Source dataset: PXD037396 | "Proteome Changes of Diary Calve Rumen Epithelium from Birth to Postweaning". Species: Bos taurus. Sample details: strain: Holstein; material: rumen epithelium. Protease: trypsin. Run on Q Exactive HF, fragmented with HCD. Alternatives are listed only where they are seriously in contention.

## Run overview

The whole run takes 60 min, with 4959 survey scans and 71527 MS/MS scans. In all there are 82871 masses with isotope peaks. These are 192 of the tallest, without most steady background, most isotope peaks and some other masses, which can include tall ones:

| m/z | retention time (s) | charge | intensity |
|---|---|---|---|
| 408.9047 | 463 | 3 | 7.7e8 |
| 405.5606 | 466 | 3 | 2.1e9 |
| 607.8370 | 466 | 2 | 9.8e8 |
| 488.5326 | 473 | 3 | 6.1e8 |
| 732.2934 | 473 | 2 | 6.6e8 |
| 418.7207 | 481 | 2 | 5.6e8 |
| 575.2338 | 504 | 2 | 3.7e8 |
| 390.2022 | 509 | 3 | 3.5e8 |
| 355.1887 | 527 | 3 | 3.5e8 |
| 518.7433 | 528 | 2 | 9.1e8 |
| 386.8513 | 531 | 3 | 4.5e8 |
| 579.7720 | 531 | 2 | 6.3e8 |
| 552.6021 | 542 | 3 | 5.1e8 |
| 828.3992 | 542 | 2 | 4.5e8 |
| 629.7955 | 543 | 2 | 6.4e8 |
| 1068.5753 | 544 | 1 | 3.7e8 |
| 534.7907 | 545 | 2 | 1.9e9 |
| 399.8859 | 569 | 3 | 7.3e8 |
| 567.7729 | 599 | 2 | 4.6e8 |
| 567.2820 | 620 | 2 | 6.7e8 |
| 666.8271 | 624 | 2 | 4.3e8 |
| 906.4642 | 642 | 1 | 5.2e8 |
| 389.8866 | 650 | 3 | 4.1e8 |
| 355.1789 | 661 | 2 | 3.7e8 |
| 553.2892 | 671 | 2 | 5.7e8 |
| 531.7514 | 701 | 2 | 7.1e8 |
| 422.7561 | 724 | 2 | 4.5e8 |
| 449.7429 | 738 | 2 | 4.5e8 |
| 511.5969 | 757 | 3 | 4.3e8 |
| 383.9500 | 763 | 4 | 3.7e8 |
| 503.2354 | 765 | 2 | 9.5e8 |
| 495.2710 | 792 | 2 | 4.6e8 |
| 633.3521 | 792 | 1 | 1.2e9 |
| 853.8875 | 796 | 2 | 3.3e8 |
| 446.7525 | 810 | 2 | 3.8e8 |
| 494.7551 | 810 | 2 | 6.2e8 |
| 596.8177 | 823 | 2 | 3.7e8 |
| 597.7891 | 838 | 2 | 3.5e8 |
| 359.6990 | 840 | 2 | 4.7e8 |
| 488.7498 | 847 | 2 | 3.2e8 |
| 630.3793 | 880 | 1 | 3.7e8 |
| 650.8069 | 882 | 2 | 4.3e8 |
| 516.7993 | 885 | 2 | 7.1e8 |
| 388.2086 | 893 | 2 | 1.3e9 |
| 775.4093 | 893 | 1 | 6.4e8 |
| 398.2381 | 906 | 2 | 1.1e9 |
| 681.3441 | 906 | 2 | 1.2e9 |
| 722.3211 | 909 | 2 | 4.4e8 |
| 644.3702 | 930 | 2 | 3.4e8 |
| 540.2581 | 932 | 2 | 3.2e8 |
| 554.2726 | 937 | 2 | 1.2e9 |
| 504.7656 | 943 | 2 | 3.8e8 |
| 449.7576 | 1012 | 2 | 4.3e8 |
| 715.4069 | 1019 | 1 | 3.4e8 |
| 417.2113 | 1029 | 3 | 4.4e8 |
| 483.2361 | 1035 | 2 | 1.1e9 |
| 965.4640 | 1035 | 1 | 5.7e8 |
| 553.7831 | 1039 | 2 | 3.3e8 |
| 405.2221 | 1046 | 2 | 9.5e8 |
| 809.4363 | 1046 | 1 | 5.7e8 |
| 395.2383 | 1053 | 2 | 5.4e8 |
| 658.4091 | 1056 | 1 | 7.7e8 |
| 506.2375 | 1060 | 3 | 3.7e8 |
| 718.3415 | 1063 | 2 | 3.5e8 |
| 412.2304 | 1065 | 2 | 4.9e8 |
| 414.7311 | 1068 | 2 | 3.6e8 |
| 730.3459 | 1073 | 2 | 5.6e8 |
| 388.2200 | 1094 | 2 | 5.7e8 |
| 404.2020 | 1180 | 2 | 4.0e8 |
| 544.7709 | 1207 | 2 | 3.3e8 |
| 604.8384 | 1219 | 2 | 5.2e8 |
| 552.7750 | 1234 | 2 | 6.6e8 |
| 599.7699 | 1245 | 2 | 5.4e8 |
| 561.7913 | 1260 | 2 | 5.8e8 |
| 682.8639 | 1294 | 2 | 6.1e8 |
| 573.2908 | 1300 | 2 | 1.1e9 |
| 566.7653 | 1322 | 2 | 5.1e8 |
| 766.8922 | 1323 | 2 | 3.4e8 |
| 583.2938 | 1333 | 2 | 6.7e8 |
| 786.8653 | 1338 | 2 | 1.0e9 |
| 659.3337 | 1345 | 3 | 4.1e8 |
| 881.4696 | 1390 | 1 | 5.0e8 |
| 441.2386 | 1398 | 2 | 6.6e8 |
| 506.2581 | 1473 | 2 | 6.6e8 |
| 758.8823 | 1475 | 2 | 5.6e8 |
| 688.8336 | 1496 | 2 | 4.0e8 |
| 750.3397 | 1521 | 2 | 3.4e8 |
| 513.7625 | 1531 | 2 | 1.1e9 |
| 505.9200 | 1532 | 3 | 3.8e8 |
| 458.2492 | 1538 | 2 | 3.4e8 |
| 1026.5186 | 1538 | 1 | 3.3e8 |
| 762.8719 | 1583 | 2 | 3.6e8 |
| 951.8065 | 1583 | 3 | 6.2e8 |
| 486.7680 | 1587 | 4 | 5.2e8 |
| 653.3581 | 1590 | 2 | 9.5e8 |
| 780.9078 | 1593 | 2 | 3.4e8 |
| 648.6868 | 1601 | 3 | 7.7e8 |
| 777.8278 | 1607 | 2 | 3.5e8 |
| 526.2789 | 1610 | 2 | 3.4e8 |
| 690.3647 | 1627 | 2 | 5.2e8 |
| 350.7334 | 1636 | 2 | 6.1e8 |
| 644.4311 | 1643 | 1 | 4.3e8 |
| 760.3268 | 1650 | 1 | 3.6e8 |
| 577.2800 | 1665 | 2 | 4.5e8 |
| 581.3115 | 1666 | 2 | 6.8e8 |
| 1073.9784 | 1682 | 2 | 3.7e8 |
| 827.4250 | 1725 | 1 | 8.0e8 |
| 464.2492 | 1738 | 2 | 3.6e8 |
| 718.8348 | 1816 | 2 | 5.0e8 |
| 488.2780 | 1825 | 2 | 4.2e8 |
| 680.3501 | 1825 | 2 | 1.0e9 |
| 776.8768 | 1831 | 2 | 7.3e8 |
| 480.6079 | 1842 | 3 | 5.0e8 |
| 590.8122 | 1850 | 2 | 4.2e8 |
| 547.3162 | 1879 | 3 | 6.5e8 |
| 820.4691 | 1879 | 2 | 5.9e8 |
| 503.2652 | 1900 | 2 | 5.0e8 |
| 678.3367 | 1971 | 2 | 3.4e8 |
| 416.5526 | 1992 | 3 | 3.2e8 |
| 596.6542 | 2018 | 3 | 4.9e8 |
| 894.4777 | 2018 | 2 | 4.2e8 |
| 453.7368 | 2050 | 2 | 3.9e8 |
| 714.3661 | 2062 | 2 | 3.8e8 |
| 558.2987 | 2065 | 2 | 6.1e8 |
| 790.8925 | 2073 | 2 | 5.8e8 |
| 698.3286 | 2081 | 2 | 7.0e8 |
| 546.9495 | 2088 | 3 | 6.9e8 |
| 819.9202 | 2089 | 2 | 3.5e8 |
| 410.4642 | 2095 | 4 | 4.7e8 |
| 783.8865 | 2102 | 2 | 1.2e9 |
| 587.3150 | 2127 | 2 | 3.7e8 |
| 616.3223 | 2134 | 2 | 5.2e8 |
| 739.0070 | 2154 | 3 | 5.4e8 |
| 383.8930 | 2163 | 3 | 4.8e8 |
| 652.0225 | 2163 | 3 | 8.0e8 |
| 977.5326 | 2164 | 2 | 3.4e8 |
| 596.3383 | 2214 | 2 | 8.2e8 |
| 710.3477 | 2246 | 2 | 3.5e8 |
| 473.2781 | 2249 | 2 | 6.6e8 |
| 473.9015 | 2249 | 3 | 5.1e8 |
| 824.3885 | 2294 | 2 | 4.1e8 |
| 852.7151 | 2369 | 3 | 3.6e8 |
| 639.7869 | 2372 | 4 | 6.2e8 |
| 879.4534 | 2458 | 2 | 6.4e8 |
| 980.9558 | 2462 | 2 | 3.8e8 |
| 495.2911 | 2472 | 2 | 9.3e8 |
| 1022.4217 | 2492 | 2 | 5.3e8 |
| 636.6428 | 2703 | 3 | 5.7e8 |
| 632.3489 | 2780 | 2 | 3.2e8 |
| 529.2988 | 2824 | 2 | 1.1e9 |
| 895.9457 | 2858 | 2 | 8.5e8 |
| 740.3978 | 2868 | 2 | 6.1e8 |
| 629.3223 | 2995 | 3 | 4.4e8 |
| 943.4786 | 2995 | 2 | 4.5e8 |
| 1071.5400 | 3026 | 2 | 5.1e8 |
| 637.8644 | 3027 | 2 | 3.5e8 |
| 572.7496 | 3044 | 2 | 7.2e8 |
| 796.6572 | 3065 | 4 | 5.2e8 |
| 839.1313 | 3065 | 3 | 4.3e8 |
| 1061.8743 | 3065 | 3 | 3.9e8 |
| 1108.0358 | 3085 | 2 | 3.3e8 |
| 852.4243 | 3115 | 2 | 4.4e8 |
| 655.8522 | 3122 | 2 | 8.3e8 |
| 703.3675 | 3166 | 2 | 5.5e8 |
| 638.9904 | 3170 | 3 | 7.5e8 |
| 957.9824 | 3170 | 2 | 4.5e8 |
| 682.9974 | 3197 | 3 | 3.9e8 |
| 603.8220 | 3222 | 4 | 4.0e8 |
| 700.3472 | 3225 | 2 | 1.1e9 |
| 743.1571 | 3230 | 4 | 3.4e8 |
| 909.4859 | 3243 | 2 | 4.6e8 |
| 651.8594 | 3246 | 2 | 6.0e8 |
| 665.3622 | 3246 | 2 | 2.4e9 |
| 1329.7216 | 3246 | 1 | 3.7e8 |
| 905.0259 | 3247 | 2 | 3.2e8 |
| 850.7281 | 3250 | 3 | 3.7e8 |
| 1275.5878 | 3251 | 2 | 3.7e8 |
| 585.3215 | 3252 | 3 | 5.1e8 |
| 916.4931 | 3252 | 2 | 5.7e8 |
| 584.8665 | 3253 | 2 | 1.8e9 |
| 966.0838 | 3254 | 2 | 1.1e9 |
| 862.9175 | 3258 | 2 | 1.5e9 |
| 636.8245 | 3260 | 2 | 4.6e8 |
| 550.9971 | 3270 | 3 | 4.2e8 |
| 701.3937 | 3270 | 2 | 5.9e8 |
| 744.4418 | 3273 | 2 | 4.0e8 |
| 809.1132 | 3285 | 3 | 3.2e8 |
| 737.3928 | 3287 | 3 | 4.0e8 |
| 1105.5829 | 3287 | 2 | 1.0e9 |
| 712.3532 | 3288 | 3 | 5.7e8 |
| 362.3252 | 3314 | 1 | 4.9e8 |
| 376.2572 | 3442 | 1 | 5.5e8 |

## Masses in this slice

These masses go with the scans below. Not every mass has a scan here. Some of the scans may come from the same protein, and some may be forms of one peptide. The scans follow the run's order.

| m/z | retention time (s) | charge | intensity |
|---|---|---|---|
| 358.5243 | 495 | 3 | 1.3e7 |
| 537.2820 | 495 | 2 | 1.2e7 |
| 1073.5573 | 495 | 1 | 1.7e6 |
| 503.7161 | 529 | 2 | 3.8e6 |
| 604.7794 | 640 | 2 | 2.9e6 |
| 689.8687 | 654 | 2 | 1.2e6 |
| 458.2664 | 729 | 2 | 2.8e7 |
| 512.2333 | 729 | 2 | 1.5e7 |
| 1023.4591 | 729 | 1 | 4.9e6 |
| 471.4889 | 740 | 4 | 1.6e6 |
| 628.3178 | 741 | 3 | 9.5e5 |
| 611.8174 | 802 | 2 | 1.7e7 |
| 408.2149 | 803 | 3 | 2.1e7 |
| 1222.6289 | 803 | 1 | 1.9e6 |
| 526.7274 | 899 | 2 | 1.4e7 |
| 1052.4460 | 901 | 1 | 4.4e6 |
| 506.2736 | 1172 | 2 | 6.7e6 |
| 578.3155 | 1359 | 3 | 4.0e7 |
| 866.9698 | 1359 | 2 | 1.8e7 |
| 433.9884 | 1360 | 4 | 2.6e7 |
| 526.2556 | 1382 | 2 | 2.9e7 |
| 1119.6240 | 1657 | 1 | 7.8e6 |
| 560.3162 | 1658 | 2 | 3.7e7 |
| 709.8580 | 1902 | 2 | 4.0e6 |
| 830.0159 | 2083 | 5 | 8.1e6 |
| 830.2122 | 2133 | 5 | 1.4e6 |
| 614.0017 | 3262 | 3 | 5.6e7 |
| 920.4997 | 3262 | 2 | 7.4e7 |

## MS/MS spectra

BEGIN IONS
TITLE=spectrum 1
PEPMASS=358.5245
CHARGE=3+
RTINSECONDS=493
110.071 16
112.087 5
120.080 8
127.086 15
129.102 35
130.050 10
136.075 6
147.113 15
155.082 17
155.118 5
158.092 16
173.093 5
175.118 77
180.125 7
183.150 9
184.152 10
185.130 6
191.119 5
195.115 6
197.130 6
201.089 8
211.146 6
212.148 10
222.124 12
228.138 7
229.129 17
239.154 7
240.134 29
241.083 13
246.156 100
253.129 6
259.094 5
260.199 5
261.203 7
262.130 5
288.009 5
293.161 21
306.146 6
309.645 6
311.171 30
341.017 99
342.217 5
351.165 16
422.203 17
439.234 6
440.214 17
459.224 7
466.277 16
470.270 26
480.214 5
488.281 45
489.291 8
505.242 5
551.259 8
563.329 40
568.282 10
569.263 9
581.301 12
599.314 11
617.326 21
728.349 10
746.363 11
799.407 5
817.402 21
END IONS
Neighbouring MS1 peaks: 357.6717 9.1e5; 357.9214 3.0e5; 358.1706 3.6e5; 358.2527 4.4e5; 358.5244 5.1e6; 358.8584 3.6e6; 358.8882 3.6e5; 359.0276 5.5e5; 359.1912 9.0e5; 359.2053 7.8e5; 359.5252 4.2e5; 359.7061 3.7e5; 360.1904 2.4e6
ID: QKAEEELAR [0.99]
What each peak is:
* 112.087 = imm R-NH3
* 120.080 = b2-H2O^2
* 158.092 = y1-NH3
* 175.118 = y1
* 180.125 = y3^2
* 185.130 = int(LA)
* 229.129 = y2-NH3
* 240.134 = b2-NH3
* 241.083 = int(EE-H2O)
* 246.156 = y2
* 259.094 = int(EE)
* 311.171 = b3-NH3
* 342.217 = y3-NH3
* 439.234 = b4-H2O
* 440.214 = b4-NH3
* 470.270 = y4-H2O
* 488.281 = y4
* 599.314 = y5-H2O
* 617.326 = y5
* 728.349 = y6-H2O
* 746.363 = y6
* 817.402 = y7

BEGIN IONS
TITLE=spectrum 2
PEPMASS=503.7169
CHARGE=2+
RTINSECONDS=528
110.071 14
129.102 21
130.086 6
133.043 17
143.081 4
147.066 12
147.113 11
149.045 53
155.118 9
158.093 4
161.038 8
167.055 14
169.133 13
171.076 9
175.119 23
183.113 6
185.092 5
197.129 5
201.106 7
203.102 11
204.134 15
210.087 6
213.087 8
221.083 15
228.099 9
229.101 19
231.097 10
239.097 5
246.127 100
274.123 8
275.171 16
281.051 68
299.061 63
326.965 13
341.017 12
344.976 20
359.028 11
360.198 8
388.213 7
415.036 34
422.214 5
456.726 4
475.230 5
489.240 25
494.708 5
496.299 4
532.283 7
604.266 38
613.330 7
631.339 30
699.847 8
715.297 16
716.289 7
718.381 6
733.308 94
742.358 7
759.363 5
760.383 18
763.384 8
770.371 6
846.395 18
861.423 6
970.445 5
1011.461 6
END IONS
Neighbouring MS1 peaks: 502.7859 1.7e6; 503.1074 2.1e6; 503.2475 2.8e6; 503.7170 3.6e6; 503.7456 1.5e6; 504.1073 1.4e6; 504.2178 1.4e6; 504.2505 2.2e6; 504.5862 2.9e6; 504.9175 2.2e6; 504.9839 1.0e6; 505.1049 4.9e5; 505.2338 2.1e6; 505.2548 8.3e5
ID: C[Carbamidomethyl]LEDENAR [0.99]
What each peak is:
* 133.043 = a1
* 158.093 = y1-NH3
* 175.119 = y1
* 246.127 = a2
* 274.123 = b2
* 360.198 = y3
* 489.240 = y4
* 494.708 = p-H2O^2
* 604.266 = y5
* 715.297 = y6-H2O
* 716.289 = y6-NH3
* 733.308 = y6
* 846.395 = y7
Probable second peptide in the scan: GSTEEGGLAGK (2+), giving y1 147.113, y2 204.134, y3 275.171, y7 631.339, y8 760.383, y9 861.423

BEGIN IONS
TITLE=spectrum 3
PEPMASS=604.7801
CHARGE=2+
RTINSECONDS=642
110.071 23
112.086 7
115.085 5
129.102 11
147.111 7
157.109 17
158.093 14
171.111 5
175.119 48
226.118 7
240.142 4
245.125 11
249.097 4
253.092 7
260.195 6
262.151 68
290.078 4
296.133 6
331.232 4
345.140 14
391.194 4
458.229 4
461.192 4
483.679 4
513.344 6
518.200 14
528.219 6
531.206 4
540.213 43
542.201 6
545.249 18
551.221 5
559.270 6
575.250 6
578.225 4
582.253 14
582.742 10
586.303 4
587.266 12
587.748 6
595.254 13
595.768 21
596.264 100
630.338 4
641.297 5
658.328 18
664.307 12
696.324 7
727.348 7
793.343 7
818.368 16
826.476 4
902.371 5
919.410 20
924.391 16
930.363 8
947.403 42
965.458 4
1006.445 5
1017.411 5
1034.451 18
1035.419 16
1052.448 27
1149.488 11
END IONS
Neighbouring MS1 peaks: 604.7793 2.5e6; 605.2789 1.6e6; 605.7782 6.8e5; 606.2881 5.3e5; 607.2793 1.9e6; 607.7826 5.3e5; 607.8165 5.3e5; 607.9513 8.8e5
ID: RQMELC[Carbamidomethyl]ESR [0.99]
What each peak is:
* 112.086 = imm R-NH3
* 157.109 = y1-H2O
* 158.093 = y1-NH3
* 175.119 = y1
* 245.125 = y2-NH3
* 262.151 = y2
* 290.078 = int(C[Carbamidomethyl]E)
* 391.194 = y3
* 528.219 = b4-NH3
* 545.249 = b4
* 551.221 = y4
* 595.768 = p-H2O^2
* 596.264 = p-NH3^2
* 630.338 = a5
* 641.297 = b5-NH3
* 658.328 = b5
* 664.307 = y5
* 793.343 = y6
* 818.368 = b6
* 919.410 = a7
* 924.391 = y7
* 930.363 = b7-NH3
* 947.403 = b7
* 1006.445 = a8
* 1017.411 = b8-NH3
* 1034.451 = b8
* 1035.419 = y8-NH3
* 1052.448 = y8

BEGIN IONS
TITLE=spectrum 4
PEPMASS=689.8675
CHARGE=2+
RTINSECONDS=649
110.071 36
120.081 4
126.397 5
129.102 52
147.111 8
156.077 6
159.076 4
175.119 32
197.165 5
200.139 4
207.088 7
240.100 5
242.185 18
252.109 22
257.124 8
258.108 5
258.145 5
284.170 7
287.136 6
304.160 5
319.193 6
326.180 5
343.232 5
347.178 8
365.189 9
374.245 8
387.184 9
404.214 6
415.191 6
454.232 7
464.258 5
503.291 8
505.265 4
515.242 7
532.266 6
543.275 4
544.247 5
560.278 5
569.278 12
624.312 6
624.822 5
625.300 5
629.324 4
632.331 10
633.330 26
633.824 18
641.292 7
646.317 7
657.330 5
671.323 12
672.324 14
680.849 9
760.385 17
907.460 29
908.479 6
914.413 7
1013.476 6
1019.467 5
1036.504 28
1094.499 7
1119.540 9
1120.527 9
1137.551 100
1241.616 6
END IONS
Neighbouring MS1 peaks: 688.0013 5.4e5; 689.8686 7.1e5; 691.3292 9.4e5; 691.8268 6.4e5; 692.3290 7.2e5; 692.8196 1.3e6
ID: LKTEFQEEAKR [0.99]
What each peak is:
* 120.081 = imm F
* 175.119 = y1
* 200.139 = int(AK)
* 242.185 = b2
* 258.108 = int(QE)
* 343.232 = b3
* 374.245 = y3
* 454.232 = y7^2
* 503.291 = y4
* 560.278 = y9-H2O^2
* 569.278 = y9^2
* 624.312 = y10-H2O^2
* 632.331 = y5
* 633.330 = y10^2
* 760.385 = y6
* 907.460 = y7
* 1019.467 = y8-NH3
* 1036.504 = y8
* 1119.540 = y9-H2O
* 1120.527 = y9-NH3
* 1137.551 = y9

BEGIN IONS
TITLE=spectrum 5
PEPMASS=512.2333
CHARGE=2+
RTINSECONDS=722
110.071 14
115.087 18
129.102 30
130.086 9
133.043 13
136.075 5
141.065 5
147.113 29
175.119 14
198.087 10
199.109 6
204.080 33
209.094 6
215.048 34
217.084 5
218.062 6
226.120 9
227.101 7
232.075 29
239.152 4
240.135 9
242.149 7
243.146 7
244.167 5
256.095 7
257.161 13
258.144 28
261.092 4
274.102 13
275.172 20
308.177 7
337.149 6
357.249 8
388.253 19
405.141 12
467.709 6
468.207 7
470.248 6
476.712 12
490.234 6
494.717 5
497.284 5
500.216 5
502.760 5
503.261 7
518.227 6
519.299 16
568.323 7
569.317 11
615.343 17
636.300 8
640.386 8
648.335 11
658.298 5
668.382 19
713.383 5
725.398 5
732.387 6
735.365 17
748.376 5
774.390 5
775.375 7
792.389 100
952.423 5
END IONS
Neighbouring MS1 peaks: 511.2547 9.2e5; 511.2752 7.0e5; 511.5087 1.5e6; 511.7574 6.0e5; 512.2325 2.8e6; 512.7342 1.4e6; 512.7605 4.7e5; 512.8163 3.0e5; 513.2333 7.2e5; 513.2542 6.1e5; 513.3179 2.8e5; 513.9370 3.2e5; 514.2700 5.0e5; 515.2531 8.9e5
ID: AC[Carbamidomethyl]GSEMLQK [0.99]
What each peak is:
* 129.102 = y1-H2O
* 130.086 = y1-NH3
* 133.043 = imm C(cam)
* 147.113 = y1
* 204.080 = a2
* 232.075 = b2
* 242.149 = int(LQ)
* 257.161 = y2-H2O
* 258.144 = y2-NH3
* 261.092 = int(EM)
* 274.102 = int(GSE)
* 275.172 = y2
* 388.253 = y3
* 405.141 = int(GSEM)
* 467.709 = y8-H2O^2
* 468.207 = y8-NH3^2
* 476.712 = y8^2
* 519.299 = y4
* 648.335 = y5
* 735.365 = y6
* 774.390 = y7-H2O
* 775.375 = y7-NH3
* 792.389 = y7
* 952.423 = y8

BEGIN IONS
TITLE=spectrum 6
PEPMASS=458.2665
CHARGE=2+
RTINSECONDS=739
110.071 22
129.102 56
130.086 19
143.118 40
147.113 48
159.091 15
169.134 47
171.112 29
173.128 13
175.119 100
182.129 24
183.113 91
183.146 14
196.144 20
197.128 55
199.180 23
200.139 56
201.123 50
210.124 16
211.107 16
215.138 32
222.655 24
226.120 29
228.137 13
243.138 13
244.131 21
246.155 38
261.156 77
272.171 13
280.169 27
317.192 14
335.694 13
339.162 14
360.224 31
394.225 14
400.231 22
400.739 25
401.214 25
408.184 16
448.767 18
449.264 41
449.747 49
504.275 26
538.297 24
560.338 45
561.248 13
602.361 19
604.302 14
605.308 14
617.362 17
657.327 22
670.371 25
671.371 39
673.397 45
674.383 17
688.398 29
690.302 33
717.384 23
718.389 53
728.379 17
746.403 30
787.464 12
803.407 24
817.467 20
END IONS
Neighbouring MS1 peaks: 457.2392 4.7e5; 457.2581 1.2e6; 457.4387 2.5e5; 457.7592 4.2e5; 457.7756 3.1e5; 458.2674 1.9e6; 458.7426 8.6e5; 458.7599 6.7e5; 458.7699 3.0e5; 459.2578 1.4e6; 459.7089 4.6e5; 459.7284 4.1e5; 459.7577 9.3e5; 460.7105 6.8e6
ID: QVQSLVNK [0.99]
What each peak is:
* 129.102 = y1-H2O
* 130.086 = y1-NH3
* 147.113 = y1
* 200.139 = a2
* 210.124 = b2-H2O
* 211.107 = b2-NH3
* 228.137 = b2
* 244.131 = y2-NH3
* 261.156 = y2
* 335.694 = y6-H2O^2
* 339.162 = b3-NH3
* 360.224 = y3
* 449.264 = p-H2O^2
* 538.297 = b5-H2O
* 560.338 = y5
* 671.371 = y6-NH3
* 688.398 = y6
* 787.464 = y7

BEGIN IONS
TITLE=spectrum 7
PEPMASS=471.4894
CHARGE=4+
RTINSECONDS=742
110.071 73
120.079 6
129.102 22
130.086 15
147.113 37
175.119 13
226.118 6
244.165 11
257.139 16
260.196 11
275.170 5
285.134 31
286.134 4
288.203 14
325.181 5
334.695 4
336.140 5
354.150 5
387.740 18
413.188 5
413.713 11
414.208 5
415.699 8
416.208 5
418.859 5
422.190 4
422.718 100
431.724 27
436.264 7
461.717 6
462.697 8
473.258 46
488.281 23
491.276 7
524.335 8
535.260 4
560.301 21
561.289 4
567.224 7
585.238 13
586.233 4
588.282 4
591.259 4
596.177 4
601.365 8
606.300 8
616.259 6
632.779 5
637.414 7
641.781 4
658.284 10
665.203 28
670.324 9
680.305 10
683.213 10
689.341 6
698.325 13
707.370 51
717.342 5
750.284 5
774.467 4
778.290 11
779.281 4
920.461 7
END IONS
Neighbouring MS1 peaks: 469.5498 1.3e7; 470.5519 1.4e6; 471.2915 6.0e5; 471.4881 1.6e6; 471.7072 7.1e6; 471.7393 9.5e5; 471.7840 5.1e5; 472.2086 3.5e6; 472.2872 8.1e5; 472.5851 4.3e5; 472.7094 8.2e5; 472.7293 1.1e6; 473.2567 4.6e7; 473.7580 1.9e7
ID: GRSEADHDKNATIAELR [0.90]
What each peak is:
* 110.071 = imm H
* 175.119 = y1
* 288.203 = y2
* 488.281 = y4
* 591.259 = b11^2
* 601.365 = y5
* 616.259 = b6
* 632.779 = b12-H2O^2
* 641.781 = b12^2
* 689.341 = b13-H2O^2
* 698.325 = b13^2

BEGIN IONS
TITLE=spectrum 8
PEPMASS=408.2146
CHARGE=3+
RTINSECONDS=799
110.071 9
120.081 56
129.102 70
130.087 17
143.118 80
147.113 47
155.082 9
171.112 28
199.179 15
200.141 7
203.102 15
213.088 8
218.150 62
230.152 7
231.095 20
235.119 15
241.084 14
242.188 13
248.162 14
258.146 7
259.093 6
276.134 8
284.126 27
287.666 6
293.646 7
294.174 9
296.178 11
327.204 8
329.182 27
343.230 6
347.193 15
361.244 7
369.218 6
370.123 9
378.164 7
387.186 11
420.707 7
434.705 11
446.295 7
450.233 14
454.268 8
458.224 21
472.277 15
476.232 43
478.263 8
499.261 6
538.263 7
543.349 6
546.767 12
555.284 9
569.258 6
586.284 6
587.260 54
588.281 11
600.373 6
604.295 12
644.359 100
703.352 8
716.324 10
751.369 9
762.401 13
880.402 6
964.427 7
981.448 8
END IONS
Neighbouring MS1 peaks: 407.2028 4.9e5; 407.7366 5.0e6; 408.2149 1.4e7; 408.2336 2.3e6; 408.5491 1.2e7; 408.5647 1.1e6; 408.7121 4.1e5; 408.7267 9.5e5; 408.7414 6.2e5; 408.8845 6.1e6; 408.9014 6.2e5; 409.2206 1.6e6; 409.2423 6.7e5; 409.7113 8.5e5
Compared with scan 4, this peptide measures about 156.10 Da lighter. The peaks in common include that scan's b2 and b3. Moved by the same mass: that scan's y3 to 218.150 (y2 here), y4 to 347.193 (y3 here), y5 to 476.232 (y4 here), y6 to 604.295 (y5 here), y7 to 751.369 (y6 here).
ID: LKTEFQEEAK [0.99]
What each peak is:
* 120.081 = imm F
* 129.102 = y1-H2O
* 130.087 = y1-NH3
* 147.113 = y1
* 200.141 = y2-H2O
* 218.150 = y2
* 230.152 = int(KT)
* 241.084 = int(EE-H2O)
* 242.188 = b2
* 259.093 = int(EE)
* 276.134 = int(FQ)
* 293.646 = y5-H2O^2
* 329.182 = y3-H2O
* 343.230 = b3
* 347.193 = y3
* 378.164 = int(TEF)
* 454.268 = b4-H2O
* 458.224 = y4-H2O
* 472.277 = b4
* 476.232 = y4
* 546.767 = y9-NH3^2
* 555.284 = y9^2
* 586.284 = y5-H2O
* 587.260 = y5-NH3
* 604.295 = y5
* 751.369 = y6
* 880.402 = y7
* 964.427 = y8-NH3
* 981.448 = y8

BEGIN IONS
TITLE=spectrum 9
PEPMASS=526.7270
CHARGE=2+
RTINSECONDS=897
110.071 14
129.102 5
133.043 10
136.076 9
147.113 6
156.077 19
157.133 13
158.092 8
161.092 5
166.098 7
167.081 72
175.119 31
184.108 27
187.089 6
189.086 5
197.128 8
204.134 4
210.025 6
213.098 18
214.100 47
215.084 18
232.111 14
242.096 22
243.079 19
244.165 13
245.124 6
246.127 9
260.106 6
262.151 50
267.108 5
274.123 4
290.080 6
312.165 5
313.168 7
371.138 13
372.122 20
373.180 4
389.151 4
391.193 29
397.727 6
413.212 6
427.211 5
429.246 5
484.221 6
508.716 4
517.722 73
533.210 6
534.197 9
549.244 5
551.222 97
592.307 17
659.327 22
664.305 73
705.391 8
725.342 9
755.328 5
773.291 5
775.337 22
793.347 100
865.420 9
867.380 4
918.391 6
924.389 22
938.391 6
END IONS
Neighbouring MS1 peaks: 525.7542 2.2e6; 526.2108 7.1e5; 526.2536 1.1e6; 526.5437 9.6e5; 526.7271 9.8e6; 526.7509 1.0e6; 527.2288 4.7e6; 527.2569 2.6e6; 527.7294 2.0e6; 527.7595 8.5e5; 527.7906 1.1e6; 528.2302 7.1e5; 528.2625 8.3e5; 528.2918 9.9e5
Relative to scan 3, this peptide measures about 156.11 Da lighter. Recurring here: scan 3's y1, y2, y3, y4, y5, y6 and y7. Shifted by that mass: scan 3's b4 to 389.151 (b3 here).
ID: QMELC[Carbamidomethyl]ESR [0.99]
What each peak is:
* 133.043 = imm C(cam)
* 158.092 = y1-NH3
* 175.119 = y1
* 232.111 = a2
* 242.096 = b2-H2O
* 243.079 = b2-NH3
* 245.124 = y2-NH3
* 246.127 = int(LC[Carbamidomethyl]-CO)
* 260.106 = b2
* 262.151 = y2
* 267.108 = y4-H2O^2
* 274.123 = int(LC[Carbamidomethyl])
* 290.080 = int(C[Carbamidomethyl]E)
* 371.138 = b3-H2O
* 372.122 = b3-NH3
* 373.180 = y3-H2O
* 389.151 = b3
* 391.193 = y3
* 484.221 = b4-H2O
* 517.722 = p-H2O^2
* 533.210 = y4-H2O
* 534.197 = y4-NH3
* 551.222 = y4
* 664.305 = y5
* 773.291 = b6-H2O
* 775.337 = y6-H2O
* 793.347 = y6
* 924.389 = y7

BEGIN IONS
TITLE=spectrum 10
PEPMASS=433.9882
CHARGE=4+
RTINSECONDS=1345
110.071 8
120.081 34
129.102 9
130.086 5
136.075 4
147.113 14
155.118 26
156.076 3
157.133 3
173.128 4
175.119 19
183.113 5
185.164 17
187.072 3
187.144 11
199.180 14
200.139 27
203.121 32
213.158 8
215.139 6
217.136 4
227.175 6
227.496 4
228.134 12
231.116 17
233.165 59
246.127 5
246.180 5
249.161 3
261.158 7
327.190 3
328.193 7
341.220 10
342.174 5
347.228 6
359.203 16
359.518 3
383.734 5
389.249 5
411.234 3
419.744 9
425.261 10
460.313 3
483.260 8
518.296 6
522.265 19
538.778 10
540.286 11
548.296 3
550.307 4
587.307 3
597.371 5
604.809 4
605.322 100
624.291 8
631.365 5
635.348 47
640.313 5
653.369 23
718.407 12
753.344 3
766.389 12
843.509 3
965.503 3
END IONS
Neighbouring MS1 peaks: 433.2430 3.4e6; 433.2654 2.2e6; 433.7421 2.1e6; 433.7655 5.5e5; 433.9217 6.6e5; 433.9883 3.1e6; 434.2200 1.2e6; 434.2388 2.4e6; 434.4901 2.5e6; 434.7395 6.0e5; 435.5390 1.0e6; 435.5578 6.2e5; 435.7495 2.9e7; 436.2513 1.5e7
ID: NILLADQGSSHHITVK [0.99]
What each peak is:
* 110.071 = imm H
* 129.102 = y1-H2O
* 130.086 = y1-NH3
* 147.113 = y1
* 200.139 = a2
* 228.134 = b2
* 246.180 = y2
* 341.220 = b3
* 347.228 = y3
* 359.203 = y6-NH3^2
* 411.234 = y7^2
* 460.313 = y4
* 483.260 = y9^2
* 538.778 = y10-NH3^2
* 597.371 = y5
* 604.809 = y11^2

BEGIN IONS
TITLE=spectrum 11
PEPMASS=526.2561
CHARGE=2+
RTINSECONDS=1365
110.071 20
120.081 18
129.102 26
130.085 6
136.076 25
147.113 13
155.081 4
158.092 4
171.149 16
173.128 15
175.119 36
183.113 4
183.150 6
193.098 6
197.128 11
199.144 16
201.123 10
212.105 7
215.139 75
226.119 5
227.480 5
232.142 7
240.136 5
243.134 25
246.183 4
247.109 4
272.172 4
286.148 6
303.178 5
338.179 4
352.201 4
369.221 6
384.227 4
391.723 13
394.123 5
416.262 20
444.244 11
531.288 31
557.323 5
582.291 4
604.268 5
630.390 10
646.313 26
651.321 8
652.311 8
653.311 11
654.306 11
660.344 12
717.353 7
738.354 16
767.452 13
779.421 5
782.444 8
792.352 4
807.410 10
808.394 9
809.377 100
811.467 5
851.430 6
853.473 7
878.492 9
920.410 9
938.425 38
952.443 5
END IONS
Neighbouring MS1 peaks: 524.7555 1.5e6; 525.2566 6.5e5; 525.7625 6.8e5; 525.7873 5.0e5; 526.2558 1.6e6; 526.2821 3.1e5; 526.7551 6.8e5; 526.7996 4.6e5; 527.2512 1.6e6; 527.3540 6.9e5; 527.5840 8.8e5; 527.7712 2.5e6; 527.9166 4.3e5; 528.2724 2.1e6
ID: LEYDDLQR [0.99]
What each peak is:
* 136.076 = imm Y
* 158.092 = y1-NH3
* 175.119 = y1
* 215.139 = a2
* 243.134 = b2
* 286.148 = y2-NH3
* 303.178 = y2
* 394.123 = int(YDD)
* 416.262 = y3
* 531.288 = y4
* 646.313 = y5
* 792.352 = y6-NH3
* 809.377 = y6
* 920.410 = y7-H2O
* 938.425 = y7

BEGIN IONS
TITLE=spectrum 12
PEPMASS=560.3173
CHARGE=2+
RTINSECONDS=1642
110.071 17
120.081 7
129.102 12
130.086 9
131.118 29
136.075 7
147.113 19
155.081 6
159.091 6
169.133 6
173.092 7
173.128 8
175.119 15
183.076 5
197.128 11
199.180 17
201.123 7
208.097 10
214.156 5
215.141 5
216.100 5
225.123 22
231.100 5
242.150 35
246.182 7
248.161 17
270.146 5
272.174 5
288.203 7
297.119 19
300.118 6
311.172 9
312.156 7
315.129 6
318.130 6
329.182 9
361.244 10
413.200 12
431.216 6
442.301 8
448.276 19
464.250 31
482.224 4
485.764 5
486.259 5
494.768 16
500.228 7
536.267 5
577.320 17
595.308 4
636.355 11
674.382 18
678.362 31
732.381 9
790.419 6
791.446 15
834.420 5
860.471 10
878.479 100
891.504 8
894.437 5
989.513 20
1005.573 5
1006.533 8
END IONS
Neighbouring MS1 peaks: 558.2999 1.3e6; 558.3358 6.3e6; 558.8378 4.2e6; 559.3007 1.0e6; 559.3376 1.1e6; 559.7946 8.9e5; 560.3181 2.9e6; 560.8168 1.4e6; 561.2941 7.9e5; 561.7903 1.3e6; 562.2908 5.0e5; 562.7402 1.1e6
ID: LQSLTESLTK [0.99]
What each peak is:
* 129.102 = y1-H2O
* 130.086 = y1-NH3
* 147.113 = y1
* 173.128 = int(SL-CO)
* 201.123 = int(SL)
* 214.156 = a2
* 225.123 = b2-NH3
* 242.150 = b2
* 248.161 = y2
* 300.118 = int(TES-H2O)
* 311.172 = b3-H2O
* 312.156 = b3-NH3
* 318.130 = int(TES)
* 329.182 = b3
* 361.244 = y3
* 431.216 = int(SLTE)
* 448.276 = y4
* 494.768 = y9-H2O^2
* 577.320 = y5
* 678.362 = y6
* 791.446 = y7
* 860.471 = y8-H2O
* 878.479 = y8
* 989.513 = y9-NH3
* 1006.533 = y9

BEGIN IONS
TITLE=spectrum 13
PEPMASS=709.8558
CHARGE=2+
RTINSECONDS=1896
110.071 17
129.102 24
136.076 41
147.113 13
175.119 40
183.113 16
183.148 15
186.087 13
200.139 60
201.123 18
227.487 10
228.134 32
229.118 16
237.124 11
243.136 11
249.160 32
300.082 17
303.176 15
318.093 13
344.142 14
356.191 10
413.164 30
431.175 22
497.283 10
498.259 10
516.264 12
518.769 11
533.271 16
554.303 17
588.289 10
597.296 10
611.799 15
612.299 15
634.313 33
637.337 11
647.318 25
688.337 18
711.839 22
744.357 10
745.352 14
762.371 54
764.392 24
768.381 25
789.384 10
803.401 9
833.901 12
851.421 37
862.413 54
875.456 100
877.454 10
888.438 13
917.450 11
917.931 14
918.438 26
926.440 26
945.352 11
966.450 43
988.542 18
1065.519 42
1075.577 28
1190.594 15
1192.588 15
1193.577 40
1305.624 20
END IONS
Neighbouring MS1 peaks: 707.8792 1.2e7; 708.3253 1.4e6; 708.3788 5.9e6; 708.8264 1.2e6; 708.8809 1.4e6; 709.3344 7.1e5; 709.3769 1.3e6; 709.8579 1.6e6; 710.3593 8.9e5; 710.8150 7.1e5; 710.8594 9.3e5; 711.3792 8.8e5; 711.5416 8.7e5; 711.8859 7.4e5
ID: LN[Deamidated]DSILQTTEQR [0.99]
What each peak is:
* 175.119 = y1
* 201.123 = a2
* 229.118 = b2
* 300.082 = int(N[Deamidated]DS-H2O)
* 303.176 = y2
* 318.093 = int(N[Deamidated]DS)
* 344.142 = b3
* 413.164 = b4-H2O
* 431.175 = b4
* 533.271 = y4
* 634.313 = y5
* 744.357 = y6-H2O
* 745.352 = y6-NH3
* 762.371 = y6
* 768.381 = b7-NH3
* 875.456 = y7
* 988.542 = y8
* 1075.577 = y9
* 1190.594 = y10
* 1305.624 = y11

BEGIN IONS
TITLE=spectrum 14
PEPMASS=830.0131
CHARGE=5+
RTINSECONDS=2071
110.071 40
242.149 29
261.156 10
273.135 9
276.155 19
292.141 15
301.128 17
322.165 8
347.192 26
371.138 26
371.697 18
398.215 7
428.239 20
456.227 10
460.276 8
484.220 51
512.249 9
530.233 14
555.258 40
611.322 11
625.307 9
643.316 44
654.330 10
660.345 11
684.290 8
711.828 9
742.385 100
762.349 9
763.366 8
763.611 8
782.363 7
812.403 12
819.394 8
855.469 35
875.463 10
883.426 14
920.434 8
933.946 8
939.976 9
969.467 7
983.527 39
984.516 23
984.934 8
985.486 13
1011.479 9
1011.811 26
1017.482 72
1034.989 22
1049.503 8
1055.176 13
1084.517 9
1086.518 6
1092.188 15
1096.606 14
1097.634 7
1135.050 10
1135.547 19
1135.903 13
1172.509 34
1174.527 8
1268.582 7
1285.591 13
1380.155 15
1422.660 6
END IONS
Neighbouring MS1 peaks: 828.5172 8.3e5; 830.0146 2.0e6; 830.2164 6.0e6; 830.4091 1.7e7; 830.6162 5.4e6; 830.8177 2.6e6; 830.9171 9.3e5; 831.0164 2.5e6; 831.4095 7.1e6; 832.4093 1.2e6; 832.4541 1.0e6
ID: HYQTLVIQLPGHPQHQTVTTTEITHLGTC[Carbamidomethyl]QDVNHNK [0.99]
What each peak is:
* 110.071 = imm H
* 242.149 = int(IQ)
* 261.156 = y2
* 273.135 = a2
* 292.141 = int(PGH)
* 301.128 = b2
* 322.165 = b5^2
* 371.697 = b6^2
* 398.215 = y3
* 428.239 = b7^2
* 512.249 = y4
* 530.233 = b4
* 611.322 = y5
* 625.307 = b5-H2O
* 643.316 = b5
* 660.345 = b17^3
* 711.828 = y12^2
* 742.385 = b6
* 762.349 = y13^2
* 855.469 = b7
* 875.463 = b15^2
* 883.426 = y15^2
* 920.434 = y24^3
* 933.946 = y16^2
* 983.527 = b8
* 1017.482 = y27^3
* 1034.989 = y18^2
* 1055.176 = y28^3
* 1084.517 = y19^2
* 1096.606 = b9
* 1135.050 = y20^2
* 1135.547 = y30^3
* 1172.509 = y10
* 1268.582 = y11-NH3
* 1285.591 = y11
* 1380.155 = y24^2
* 1422.660 = y12

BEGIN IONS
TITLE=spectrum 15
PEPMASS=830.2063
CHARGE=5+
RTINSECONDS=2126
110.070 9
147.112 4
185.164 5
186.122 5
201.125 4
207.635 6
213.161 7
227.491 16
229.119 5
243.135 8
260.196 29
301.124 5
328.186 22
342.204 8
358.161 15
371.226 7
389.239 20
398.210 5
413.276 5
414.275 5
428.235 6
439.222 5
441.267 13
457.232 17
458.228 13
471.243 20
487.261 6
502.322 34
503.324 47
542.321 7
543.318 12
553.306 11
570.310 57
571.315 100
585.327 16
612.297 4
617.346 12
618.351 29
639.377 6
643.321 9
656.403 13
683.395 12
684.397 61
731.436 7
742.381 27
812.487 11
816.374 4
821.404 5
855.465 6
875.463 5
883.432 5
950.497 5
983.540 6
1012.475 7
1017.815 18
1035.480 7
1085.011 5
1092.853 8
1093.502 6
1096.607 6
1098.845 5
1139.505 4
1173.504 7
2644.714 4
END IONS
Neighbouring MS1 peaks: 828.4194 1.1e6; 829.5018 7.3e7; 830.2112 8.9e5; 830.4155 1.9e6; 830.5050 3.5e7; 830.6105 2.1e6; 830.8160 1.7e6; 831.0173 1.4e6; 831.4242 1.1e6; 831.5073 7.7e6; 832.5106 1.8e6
Relative to scan 14, this peptide measures about 0.97 Da heavier. The peaks in common include that scan's b5, b6, b7, b7^2, b8, b9, b15^2 and y3. Moved by the same mass, divided by the ion's charge: that scan's y18^2 to 1035.480, y19^2 to 1085.011, y27^3 to 1017.815.
ID: HYQTLVIQLPGHPQHQTVTTTEITHLGTC[Carbamidomethyl]QDVN[Deamidated]HNK [0.75] / HYQTLVIQLPGHPQHQTVTTTEITHLGTC[Carbamidomethyl]QDVNHN[Deamidated]K [0.10]
What each peak is for the leading candidate:
* 110.070 = imm H
* 147.112 = y1
* 301.124 = b2
* 398.210 = y3
* 428.235 = b7^2
* 617.346 = b11-NH3^2
* 643.321 = b5
* 742.381 = b6
* 855.465 = b7
* 875.463 = b15^2
* 983.540 = b8
* 1017.815 = y27^3
* 1035.480 = y18^2
* 1085.011 = y19^2
* 1096.607 = b9
* 1173.504 = y10

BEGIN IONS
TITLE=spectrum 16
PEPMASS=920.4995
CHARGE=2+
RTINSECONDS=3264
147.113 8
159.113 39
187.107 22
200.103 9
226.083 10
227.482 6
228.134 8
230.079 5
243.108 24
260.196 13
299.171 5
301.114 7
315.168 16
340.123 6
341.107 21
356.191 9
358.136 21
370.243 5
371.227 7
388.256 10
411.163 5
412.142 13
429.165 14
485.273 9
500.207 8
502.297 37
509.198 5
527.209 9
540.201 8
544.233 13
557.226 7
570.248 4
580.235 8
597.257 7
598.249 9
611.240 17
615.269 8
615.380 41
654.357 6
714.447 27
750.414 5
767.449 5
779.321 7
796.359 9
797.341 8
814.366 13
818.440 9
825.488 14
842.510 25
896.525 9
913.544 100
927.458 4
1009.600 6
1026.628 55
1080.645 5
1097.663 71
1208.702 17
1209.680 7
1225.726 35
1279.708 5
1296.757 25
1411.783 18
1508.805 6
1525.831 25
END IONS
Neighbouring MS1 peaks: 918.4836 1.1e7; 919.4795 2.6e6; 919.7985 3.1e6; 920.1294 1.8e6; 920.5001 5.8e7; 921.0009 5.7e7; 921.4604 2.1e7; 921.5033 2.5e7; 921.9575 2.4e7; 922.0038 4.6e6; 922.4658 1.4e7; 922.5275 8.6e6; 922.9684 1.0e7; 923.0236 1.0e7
ID: SVQNDAQAIAQVLNQLK [0.99]
What each peak is:
* 147.113 = y1
* 159.113 = a2
* 187.107 = b2
* 200.103 = int(AQ)
* 228.134 = int(VQ)
* 243.108 = int(QN)
* 260.196 = y2
* 299.171 = int(AQV)
* 301.114 = int(NDA)
* 315.168 = b3
* 356.191 = int(LNQ)
* 358.136 = int(QND)
* 370.243 = y3-H2O
* 371.227 = y3-NH3
* 388.256 = y3
* 485.273 = y4-NH3
* 502.297 = y4
* 527.209 = b5-NH3
* 544.233 = b5
* 597.257 = b6-H2O
* 598.249 = b6-NH3
* 615.269 = b6
* 615.380 = y5
* 714.447 = y6
* 796.359 = b8-H2O
* 797.341 = b8-NH3
* 814.366 = b8
* 818.440 = y15-H2O^2
* 825.488 = y7-NH3
* 842.510 = y7
* 896.525 = y8-NH3
* 913.544 = y8
* 927.458 = b9
* 1009.600 = y9-NH3
* 1026.628 = y9
* 1080.645 = y10-NH3
* 1097.663 = y10
* 1208.702 = y11-NH3
* 1225.726 = y11
* 1296.757 = y12
* 1411.783 = y13
* 1508.805 = y14-NH3
* 1525.831 = y14

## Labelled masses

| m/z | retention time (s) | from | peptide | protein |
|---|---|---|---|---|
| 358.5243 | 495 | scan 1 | QKAEEELAR | DSP |
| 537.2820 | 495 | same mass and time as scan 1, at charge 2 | QKAEEELAR | DSP |
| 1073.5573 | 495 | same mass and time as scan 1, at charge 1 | QKAEEELAR | DSP |
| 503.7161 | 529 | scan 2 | C[Carbamidomethyl]LEDENAR | DSP |
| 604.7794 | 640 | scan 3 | RQMELC[Carbamidomethyl]ESR | DSP |
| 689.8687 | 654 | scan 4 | LKTEFQEEAKR | DSP |
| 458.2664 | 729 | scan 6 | QVQSLVNK | DSP |
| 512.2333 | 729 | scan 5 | AC[Carbamidomethyl]GSEMLQK | DSP |
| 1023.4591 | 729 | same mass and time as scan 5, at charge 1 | AC[Carbamidomethyl]GSEMLQK | DSP |
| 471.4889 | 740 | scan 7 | GRSEADHDKNATIAELR | DSP |
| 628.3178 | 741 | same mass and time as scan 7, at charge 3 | GRSEADHDKNATIAELR | DSP |
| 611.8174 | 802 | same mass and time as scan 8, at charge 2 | LKTEFQEEAK | DSP |
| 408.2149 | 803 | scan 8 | LKTEFQEEAK | DSP |
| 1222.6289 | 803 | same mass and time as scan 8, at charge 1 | LKTEFQEEAK | DSP |
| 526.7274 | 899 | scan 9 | QMELC[Carbamidomethyl]ESR | DSP |
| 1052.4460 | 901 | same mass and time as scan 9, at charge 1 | QMELC[Carbamidomethyl]ESR | DSP |
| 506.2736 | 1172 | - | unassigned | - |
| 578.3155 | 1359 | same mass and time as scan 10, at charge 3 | NILLADQGSSHHITVK | DSP |
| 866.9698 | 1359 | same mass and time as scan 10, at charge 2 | NILLADQGSSHHITVK | DSP |
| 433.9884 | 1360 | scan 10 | NILLADQGSSHHITVK | DSP |
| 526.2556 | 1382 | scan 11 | LEYDDLQR | DSP |
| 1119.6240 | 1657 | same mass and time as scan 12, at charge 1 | LQSLTESLTK | DSP |
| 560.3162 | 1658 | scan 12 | LQSLTESLTK | DSP |
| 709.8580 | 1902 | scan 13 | LN[Deamidated]DSILQTTEQR | DSP |
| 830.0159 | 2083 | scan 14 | HYQTLVIQLPGHPQHQTVTTTEITHLGTC[Carbamidomethyl]QDVNHNK | DSP |
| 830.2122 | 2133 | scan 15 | HYQTLVIQLPGHPQHQTVTTTEITHLGTC[Carbamidomethyl]QDVN[Deamidated]HNK (site uncertain) | DSP |
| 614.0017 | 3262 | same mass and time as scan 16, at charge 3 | SVQNDAQAIAQVLNQLK | DSP |
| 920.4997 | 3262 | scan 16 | SVQNDAQAIAQVLNQLK | DSP |

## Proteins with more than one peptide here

- Scans 1, 2, 3, 4, 5, 6, 7, 8, 9, 10, 11, 12, 13, 14, 15 and 16: 15 peptides of Desmoplakin (DSP, E1BKT9). These scans cover residues 444-451, 628-663, 687-695, 700-715, 721-737, 1266-1277, 1289-1297, 1340-1350, 1509-1516, 1581-1589, 1716-1725 and 1739-1763 of its 2889 residues.